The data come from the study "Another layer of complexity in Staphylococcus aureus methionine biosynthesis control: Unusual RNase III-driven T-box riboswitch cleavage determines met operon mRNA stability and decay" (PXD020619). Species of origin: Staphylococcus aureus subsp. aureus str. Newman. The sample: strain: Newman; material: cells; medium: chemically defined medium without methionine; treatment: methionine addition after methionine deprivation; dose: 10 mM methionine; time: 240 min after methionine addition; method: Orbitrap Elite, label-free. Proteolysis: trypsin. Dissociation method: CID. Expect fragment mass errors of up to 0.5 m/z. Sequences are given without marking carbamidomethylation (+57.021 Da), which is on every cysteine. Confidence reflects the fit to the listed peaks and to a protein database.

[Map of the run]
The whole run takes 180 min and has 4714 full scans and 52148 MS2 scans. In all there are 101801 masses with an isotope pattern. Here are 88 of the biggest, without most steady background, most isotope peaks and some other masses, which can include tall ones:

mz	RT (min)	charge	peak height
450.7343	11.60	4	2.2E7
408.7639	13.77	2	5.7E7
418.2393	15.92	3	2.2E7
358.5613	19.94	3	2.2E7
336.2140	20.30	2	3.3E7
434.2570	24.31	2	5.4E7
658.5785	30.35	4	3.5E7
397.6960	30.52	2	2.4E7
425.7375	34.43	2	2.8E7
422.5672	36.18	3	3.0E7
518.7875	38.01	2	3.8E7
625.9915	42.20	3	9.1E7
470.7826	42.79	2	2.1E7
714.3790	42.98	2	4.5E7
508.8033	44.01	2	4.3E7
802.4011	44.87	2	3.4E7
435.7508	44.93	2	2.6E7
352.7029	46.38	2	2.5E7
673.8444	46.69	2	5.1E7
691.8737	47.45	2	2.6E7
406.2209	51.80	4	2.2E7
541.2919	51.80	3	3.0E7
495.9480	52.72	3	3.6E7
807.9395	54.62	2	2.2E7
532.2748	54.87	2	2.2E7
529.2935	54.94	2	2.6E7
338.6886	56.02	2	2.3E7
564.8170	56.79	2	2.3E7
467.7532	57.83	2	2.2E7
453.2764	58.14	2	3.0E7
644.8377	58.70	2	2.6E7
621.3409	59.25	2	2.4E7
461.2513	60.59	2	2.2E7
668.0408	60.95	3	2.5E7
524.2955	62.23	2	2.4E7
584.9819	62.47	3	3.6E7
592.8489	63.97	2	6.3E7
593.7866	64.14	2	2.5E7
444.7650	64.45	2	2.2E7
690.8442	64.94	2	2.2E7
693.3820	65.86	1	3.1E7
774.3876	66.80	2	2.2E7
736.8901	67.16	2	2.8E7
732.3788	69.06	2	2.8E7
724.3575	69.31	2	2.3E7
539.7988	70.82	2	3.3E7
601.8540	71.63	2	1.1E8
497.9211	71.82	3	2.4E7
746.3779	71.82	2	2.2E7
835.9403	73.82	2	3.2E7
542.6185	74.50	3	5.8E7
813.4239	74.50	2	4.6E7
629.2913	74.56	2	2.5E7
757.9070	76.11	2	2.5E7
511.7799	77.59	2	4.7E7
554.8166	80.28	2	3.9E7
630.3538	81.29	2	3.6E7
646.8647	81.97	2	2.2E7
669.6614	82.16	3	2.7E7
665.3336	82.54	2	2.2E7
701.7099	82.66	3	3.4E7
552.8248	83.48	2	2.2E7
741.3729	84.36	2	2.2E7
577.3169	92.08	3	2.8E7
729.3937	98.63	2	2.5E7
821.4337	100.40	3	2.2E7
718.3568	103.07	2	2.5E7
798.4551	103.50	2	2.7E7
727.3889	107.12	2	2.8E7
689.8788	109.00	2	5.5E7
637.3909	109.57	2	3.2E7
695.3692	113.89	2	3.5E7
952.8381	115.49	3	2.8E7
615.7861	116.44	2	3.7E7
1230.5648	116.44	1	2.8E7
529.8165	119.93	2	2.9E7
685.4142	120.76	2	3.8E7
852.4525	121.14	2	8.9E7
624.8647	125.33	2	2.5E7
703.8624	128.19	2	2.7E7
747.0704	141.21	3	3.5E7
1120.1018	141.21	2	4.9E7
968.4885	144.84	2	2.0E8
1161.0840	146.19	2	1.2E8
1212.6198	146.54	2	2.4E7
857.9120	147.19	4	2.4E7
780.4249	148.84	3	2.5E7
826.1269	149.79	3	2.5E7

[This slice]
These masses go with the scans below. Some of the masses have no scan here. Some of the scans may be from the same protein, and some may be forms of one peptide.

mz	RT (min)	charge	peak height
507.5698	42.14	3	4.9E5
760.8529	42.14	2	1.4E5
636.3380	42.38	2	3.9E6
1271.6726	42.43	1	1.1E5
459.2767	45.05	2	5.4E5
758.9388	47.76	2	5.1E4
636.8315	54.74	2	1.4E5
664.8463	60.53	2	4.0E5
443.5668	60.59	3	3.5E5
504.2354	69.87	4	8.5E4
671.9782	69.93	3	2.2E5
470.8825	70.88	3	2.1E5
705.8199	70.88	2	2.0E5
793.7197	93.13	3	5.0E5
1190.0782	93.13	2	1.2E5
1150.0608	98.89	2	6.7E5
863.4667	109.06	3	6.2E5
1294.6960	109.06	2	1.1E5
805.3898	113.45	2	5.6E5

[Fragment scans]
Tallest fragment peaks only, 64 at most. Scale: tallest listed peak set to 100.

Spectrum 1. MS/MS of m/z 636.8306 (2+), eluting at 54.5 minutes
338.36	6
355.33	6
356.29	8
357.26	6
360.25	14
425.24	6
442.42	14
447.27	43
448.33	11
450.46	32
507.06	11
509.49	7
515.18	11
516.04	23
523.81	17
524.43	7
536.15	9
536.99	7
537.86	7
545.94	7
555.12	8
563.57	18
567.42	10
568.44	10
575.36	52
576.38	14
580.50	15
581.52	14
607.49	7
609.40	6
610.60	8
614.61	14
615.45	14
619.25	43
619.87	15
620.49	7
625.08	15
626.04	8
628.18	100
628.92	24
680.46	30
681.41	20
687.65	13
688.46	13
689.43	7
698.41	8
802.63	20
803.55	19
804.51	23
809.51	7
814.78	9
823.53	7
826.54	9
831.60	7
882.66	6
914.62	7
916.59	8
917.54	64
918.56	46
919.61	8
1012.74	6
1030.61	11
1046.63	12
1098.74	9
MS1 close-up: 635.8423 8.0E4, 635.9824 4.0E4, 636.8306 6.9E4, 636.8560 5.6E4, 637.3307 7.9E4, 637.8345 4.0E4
Peaks accounted for:
* 360.25 = y3 +GQR
* 447.27 = y4 +S
* 575.36 = y5 +Q
* 688.46 = y6 +I
* 917.54 = y8 +N[Deamidated]N
* 1030.61 = y9 +I
* 516.04 = y9++
* 356.29 = b3 +ELI
* 698.41 = b6 +N[Deamidated]NI
* 826.54 = b7 +Q
* 1098.74 = b10 +SGQ
* 450.46 = y8-H2O++
* 338.36 = b3-H2O
* 567.42 = b5-H2O
* 680.46 = b6-H2O
* 809.51 = b7-NH3
* 628.18 = p-H2O++
* 448.33 = y4 isotope
* 576.38 = y5 isotope
* 689.43 = y6 isotope
* 918.56 = y8 isotope
Best hit: ELIN[Deamidated]NIQSGQR
Estimated confidence: leaning
Other possibilities: ELINN[Deamidated]IQSGQR (doubtful)
From: Preprotein translocase, YajC subunit (NWMN_1540, A0A0H3KGW9)

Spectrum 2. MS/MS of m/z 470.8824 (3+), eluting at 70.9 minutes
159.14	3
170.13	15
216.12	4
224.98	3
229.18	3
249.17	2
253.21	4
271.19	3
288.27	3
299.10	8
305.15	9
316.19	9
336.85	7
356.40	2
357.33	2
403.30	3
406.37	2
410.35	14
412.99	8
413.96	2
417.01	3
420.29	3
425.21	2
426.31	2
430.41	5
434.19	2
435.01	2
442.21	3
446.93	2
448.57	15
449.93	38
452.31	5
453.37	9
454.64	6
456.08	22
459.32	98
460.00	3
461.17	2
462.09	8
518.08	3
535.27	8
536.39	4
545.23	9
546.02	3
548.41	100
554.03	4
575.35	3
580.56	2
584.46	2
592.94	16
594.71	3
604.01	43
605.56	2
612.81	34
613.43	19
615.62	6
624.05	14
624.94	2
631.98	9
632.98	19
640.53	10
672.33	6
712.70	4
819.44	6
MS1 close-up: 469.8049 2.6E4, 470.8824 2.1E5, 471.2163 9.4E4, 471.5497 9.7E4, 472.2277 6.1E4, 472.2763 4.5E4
Peaks accounted for:
* 305.15 = y3 +ASK
* 420.29 = y4 +D
* 535.27 = y5 +D
* 672.33 = y6 +H
* 336.85 = y6++
* 819.44 = y7 +F
* 410.35 = y7++
* 548.41 = y9++ +YI
* 612.81 = y10++ +E
* 316.19 = b2 +WE
* 632.98 = b10++
* 216.12 = y2-H2O
* 604.01 = y10-H2O++
* 624.05 = b10-H2O++
Best hit: WEYIFHDDASK
Estimated confidence: confident
From: Homoserine kinase (thrB, A6QGN2)

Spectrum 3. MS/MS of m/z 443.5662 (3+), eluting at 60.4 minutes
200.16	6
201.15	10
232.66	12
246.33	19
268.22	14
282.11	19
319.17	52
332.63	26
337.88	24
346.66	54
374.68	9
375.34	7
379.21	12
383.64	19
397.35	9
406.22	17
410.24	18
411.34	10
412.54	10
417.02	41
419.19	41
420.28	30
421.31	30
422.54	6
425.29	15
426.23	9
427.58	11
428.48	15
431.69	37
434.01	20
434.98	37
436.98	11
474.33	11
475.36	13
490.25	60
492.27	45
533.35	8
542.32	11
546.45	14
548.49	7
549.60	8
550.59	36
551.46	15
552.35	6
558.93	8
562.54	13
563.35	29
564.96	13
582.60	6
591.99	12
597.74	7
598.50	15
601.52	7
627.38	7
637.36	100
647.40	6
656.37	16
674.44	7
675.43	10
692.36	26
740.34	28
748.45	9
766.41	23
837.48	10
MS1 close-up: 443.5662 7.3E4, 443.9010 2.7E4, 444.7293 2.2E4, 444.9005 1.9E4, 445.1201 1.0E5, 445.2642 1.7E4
Peaks accounted for:
* 490.25 = y4
* 637.36 = y5 +F
* 319.17 = y5++
* 766.41 = y6 +E
* 383.64 = y6++
* 837.48 = y7 +A
* 419.19 = y7++
* 379.21 = b3 +QHL
* 492.27 = b4 +I
* 563.35 = b5 +A
* 282.11 = b5++
* 692.36 = b6 +E
* 346.66 = b6++
* 542.32 = b9++ +FDE
* 474.33 = b4-H2O
* 674.44 = b6-H2O
* 337.88 = b6-H2O++
* 591.99 = b10++ or y10-H2O++
Best hit: QHLIAEFDEVK
Estimated confidence: confident
From: Homoserine kinase (thrB, A6QGN2)

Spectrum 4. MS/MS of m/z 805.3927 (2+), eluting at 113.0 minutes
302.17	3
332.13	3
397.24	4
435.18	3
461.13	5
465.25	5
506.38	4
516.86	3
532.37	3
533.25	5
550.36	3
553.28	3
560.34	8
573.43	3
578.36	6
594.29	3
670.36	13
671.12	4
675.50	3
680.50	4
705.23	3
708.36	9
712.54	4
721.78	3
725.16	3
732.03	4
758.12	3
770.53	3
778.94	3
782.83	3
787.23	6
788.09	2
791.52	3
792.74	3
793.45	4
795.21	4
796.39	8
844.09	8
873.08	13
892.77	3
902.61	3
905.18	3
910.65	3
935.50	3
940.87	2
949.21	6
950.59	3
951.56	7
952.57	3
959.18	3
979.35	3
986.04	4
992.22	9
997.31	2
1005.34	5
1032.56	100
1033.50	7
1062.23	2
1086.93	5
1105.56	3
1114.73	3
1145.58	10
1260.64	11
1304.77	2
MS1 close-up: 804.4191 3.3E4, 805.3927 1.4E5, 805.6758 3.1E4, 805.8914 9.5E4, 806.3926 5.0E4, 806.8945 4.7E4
Peaks accounted for:
* 435.18 = y3 +EMR
* 708.36 = y5 +CI
* 935.50 = y7 +NL
* 1032.56 = y8 +P
* 1145.58 = y9 +L
* 1260.64 = y10 +D
* 465.25 = b4
* 578.36 = b5 +L
* 675.50 = b6 +P
* 902.61 = b8 +NL
* 1304.77 = b11 +CIE
* 332.13 = b3-H2O
* 560.34 = b5-H2O
* 550.36 = a5
* 796.39 = p-H2O++
* 1033.50 = y8 isotope
Best hit: YSVDLPNLCIEMR
Estimated confidence: confident
From: Homoserine kinase (thrB, A6QGN2)

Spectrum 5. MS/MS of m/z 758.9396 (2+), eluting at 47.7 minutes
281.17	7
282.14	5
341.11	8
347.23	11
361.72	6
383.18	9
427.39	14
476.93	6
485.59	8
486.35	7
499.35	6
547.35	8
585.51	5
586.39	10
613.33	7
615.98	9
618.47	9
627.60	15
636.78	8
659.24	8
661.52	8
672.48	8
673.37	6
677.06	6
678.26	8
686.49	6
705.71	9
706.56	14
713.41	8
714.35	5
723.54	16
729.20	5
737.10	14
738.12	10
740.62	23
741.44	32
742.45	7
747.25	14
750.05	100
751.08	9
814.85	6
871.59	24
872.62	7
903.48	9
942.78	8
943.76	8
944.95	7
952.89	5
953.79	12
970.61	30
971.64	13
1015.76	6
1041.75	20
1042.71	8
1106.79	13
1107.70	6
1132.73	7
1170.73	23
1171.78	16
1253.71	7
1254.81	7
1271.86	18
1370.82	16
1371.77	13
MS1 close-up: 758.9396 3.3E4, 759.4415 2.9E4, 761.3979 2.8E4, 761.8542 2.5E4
Peaks accounted for: none made
Best hit: no peptide assigned

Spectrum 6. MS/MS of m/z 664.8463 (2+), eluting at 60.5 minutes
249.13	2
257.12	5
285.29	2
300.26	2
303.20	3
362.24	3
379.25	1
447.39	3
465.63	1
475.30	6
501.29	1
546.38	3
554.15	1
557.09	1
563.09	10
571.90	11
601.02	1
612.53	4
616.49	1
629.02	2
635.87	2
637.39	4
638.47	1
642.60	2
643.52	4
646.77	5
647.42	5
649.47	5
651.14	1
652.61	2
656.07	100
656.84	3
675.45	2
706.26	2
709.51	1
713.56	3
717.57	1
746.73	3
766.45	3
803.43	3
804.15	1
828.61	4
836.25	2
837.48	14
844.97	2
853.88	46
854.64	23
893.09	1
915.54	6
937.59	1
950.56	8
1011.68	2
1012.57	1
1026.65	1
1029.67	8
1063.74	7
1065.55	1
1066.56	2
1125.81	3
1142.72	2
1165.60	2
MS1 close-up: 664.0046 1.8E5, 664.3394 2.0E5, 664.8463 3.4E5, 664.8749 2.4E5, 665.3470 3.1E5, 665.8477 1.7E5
The same neutral mass as scan 3, in a different charge state and at about the same time. Shared peaks include that scan's y5, y6 and y7.
Peaks accounted for:
* 637.39 = y5
* 766.45 = y6 +E
* 837.48 = y7 +A
* 950.56 = y8 +I
* 1063.74 = y9 +L
* 249.13 = b2-NH3
* 362.24 = b3-NH3
* 475.30 = b4-NH3
* 546.38 = b5-NH3
* 675.45 = b6-NH3
* 1066.56 = b9-NH3
* 656.07 = p-H2O++
* 638.47 = y5 isotope
Best hit: QHLIAEFDEVK
Estimated confidence: confident
From: Homoserine kinase (thrB, A6QGN2)

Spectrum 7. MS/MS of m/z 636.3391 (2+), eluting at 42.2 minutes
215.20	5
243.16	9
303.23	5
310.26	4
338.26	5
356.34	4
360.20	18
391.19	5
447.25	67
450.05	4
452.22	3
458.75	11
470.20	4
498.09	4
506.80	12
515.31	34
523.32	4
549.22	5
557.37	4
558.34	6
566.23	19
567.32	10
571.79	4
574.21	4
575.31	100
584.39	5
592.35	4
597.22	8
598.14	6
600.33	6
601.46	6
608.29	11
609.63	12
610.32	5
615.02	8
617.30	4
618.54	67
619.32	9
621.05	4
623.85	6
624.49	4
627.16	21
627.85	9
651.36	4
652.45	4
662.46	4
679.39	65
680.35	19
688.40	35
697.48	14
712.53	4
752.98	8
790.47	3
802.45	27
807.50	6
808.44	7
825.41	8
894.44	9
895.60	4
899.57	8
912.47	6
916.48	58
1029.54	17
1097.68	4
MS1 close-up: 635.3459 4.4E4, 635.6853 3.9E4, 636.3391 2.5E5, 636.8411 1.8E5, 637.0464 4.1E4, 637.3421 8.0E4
Peaks accounted for:
* 303.23 = y2 +QR
* 360.20 = y3 +G
* 447.25 = y4 +S
* 575.31 = y5 +Q
* 688.40 = y6 +I
* 802.45 = y7 +N
* 916.48 = y8 +N
* 458.75 = y8++
* 1029.54 = y9 +I
* 515.31 = y9++
* 571.79 = y10++ +L
* 243.16 = b2 +EL
* 356.34 = b3 +I
* 470.20 = b4 +N
* 584.39 = b5 +N
* 697.48 = b6 +I
* 825.41 = b7 +Q
* 912.47 = b8 +S
* 1097.68 = b10 +GQ
* 557.37 = y5-H2O
* 558.34 = y5-NH3
* 338.26 = b3-H2O
* 452.22 = b4-H2O
* 566.23 = b5-H2O
* 679.39 = b6-H2O
* 807.50 = b7-H2O
* 808.44 = b7-NH3
* 894.44 = b8-H2O
* 215.20 = a2
* 627.16 = p-H2O++
Best hit: ELINNIQSGQR
Estimated confidence: confident
From: Preprotein translocase, YajC subunit (NWMN_1540, A0A0H3KGW9)

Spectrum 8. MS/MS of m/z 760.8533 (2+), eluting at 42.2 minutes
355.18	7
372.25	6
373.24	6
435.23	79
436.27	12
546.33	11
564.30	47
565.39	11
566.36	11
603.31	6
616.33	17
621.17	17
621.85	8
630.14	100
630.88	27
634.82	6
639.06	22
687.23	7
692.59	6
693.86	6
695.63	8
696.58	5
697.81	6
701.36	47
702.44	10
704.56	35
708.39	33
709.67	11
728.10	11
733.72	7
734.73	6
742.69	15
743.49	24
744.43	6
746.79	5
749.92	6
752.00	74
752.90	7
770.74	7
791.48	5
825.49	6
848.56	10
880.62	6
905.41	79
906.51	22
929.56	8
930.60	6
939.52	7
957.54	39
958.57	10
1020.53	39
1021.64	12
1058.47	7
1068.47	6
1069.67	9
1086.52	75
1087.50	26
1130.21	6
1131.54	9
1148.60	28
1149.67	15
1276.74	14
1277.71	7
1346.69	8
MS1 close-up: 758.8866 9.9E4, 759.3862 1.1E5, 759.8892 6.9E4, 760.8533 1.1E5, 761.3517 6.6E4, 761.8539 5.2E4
Peaks accounted for:
* 435.23 = y3 +PYR
* 564.30 = y4 +E
* 701.36 = y5 +H
* 848.56 = y6 +F
* 905.41 = y7 +G
* 1020.53 = y8 +D
* 1148.60 = y9 +Q
* 1276.74 = y10 +Q
* 639.06 = y10++
* 704.56 = y11++ +M
* 373.24 = b3 +LMQ
* 616.33 = b5 +QD
* 957.54 = b8 +GFH
* 1086.52 = b9 +E
* 1346.69 = b11 +PY
* 546.33 = y4-H2O
* 1131.54 = y9-NH3
* 355.18 = b3-H2O
* 939.52 = b8-H2O
* 1068.47 = b9-H2O
* 929.56 = a8
* 1058.47 = a9
* 752.00 = p-H2O++
* 436.27 = y3 isotope
* 565.39 = y4 isotope
* 702.44 = y5 isotope
* 906.51 = y7 isotope
* 958.57 = b8 isotope
* 1021.64 = y8 isotope
* 1087.50 = b9 isotope
* 1149.67 = y9 isotope
* 1277.71 = y10 isotope
Best hit: LMQQDGFHEPYR
Estimated confidence: confident
From: Homoserine kinase (thrB, A6QGN2)

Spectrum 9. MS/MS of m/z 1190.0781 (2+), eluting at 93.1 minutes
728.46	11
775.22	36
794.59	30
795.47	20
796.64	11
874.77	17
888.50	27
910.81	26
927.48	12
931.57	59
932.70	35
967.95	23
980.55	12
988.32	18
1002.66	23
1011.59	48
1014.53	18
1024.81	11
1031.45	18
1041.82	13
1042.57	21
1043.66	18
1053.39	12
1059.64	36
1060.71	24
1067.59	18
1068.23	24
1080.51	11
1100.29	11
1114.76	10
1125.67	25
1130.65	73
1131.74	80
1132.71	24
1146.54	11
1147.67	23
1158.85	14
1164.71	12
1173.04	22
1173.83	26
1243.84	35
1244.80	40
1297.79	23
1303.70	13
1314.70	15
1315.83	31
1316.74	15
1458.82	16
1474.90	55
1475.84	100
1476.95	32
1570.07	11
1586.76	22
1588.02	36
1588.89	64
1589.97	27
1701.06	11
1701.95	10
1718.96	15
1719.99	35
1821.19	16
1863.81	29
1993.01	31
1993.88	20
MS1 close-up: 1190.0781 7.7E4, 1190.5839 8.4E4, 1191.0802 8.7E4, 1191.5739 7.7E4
Peaks accounted for:
* 794.59 = y7
* 931.57 = y8 +H
* 1059.64 = y9 +Q
* 1130.65 = y10 +A
* 1243.84 = y11 +L
* 1314.70 = y12 +A
* 1474.90 = y13 +C
* 1588.02 = y14 +I
* 1718.96 = y15 +M
* 910.81 = y16++ +T
* 1067.59 = y19++ +ISN
* 1053.39 = b19++
* 1042.57 = y9-NH3
* 1297.79 = y12-NH3
* 888.50 = b9-NH3
* 1303.70 = b13-NH3
* 795.47 = y7 isotope
* 932.70 = y8 isotope
* 1043.66 = y9-NH3 isotope
* 1060.71 = y9 isotope
Best hit: SSAISNTMICALAQHNYELAGK
Estimated confidence: confident
From: Homoserine kinase (thrB, A6QGN2)

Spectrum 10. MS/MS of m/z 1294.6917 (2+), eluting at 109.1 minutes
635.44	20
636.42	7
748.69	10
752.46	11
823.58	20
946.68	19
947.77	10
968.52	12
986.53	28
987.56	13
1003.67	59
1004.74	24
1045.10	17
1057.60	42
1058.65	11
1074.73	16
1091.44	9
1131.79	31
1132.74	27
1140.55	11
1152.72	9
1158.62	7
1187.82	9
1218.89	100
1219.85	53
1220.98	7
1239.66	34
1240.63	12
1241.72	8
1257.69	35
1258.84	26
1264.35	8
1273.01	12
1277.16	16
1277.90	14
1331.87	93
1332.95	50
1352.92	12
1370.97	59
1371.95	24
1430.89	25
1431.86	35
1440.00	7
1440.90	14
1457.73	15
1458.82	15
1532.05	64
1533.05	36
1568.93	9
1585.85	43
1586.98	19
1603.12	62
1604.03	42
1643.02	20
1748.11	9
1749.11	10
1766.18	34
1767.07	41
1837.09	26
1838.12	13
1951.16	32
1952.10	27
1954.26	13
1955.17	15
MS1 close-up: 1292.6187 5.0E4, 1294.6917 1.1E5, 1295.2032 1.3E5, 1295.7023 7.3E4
Peaks accounted for:
* 635.44 = y5
* 748.69 = y6 +I
* 946.68 = y8 +PT
* 1003.67 = y9 +G
* 1074.73 = y10 +A
* 1131.79 = y11 +G
* 1218.89 = y12 +S
* 1331.87 = y13 +I
* 1430.89 = y14 +V
* 1532.05 = y15 +T
* 1603.12 = y16 +A
* 1766.18 = y17 +Y
* 1837.09 = y18 +A
* 1951.16 = y19 +N
* 1187.82 = y23++
* 752.46 = b7
* 823.58 = b8 +A
* 986.53 = b9 +Y
* 1057.60 = b10 +A
* 1158.62 = b11 +T
* 1257.69 = b12 +V
* 1457.73 = b14 +IS
* 1585.85 = b16 +GA
* 1643.02 = b17 +G
* 1748.11 = y17-H2O
* 968.52 = b9-H2O
* 1140.55 = b11-H2O
* 1239.66 = b12-H2O
* 1440.00 = b14-H2O
* 1568.93 = b16-NH3
* 636.42 = y5 isotope
* 947.77 = y8 isotope
* 987.56 = b9 isotope
* 1004.74 = y9 isotope
* 1058.65 = b10 isotope
* 1132.74 = y11 isotope
* 1219.85 = y12 isotope
* 1240.63 = b12-H2O isotope
* 1258.84 = b12 isotope
* 1332.95 = y13 isotope
* 1458.82 = b14 isotope
* 1533.05 = y15 isotope
* 1586.98 = b16 isotope
* 1604.03 = y16 isotope
* 1749.11 = y17-H2O isotope
* 1767.07 = y17 isotope
* 1838.12 = y18 isotope
* 1952.10 = y19 isotope
Best hit: TIASQHNAYATVISGAGPTILIFSR
Estimated confidence: confident
From: Homoserine kinase (thrB, A6QGN2)

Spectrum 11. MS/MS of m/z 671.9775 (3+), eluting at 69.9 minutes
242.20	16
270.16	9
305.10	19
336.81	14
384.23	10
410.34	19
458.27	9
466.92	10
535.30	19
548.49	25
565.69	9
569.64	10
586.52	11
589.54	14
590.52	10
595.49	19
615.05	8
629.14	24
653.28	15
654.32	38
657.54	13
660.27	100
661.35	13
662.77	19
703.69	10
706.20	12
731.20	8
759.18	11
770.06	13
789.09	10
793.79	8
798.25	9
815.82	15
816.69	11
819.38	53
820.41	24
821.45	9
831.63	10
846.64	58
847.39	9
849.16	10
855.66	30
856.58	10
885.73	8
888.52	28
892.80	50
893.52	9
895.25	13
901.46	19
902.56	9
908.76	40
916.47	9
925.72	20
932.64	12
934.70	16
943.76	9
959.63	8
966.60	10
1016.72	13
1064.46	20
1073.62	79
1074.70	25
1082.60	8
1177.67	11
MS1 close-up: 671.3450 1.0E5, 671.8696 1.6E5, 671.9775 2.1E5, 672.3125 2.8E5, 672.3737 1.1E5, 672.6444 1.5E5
Compared with scan 2, the neutral mass is about 603.29 Da heavier. Shared peaks include that scan's y3, y5, y6++, y7, y7++ and y9++.
Peaks accounted for:
* 305.10 = y3 +ASK
* 535.30 = y5 +DD
* 336.81 = y6++ +H
* 819.38 = y7 +F
* 410.34 = y7++
* 932.64 = y8 +I
* 466.92 = y8++
* 548.49 = y9++ +Y
* 706.20 = y11++ +WE
* 770.06 = y12++ +K
* 849.16 = y14++ +GT
* 892.80 = y15++ +S
* 1082.60 = b9
* 798.25 = b13++
* 855.66 = b14++ +D
* 654.32 = y6-H2O
* 846.64 = b14-H2O++
Best hit: ETSGTKWEYIFHDDASK
Estimated confidence: confident
From: Homoserine kinase (thrB, A6QGN2)

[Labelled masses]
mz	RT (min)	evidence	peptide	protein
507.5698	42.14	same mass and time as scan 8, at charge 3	LMQQDGFHEPYR	thrB
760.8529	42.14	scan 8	LMQQDGFHEPYR	thrB
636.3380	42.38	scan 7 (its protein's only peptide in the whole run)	ELINNIQSGQR	Preprotein translocase, YajC subunit (A0A0H3KGW9) (rests on one peptide)
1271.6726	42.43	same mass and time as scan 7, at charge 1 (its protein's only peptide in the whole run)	ELINNIQSGQR	Preprotein translocase, YajC subunit (A0A0H3KGW9) (rests on one peptide)
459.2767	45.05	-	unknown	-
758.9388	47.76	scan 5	unknown	-
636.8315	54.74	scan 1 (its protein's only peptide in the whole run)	ELIN[Deamidated]NIQSGQR (site uncertain)	Preprotein translocase, YajC subunit (A0A0H3KGW9) (rests on one peptide)
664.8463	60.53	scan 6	QHLIAEFDEVK	thrB
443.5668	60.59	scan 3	QHLIAEFDEVK	thrB
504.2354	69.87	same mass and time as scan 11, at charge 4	ETSGTKWEYIFHDDASK	thrB
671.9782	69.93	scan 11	ETSGTKWEYIFHDDASK	thrB
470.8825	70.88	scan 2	WEYIFHDDASK	thrB
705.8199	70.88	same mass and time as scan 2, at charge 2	WEYIFHDDASK	thrB
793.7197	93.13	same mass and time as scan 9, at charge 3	SSAISNTMICALAQHNYELAGK	thrB
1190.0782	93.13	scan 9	SSAISNTMICALAQHNYELAGK	thrB
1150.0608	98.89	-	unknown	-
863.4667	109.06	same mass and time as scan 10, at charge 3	TIASQHNAYATVISGAGPTILIFSR	thrB
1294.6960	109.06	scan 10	TIASQHNAYATVISGAGPTILIFSR	thrB
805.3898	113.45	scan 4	YSVDLPNLCIEMR	thrB

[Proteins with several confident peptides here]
- Scans 2, 3, 4, 6, 8, 9, 10 and 11: 7 peptides of Homoserine kinase (thrB, A6QGN2). These scans cover residues 37-53, 74-86 and 198-267 of its 304 residues.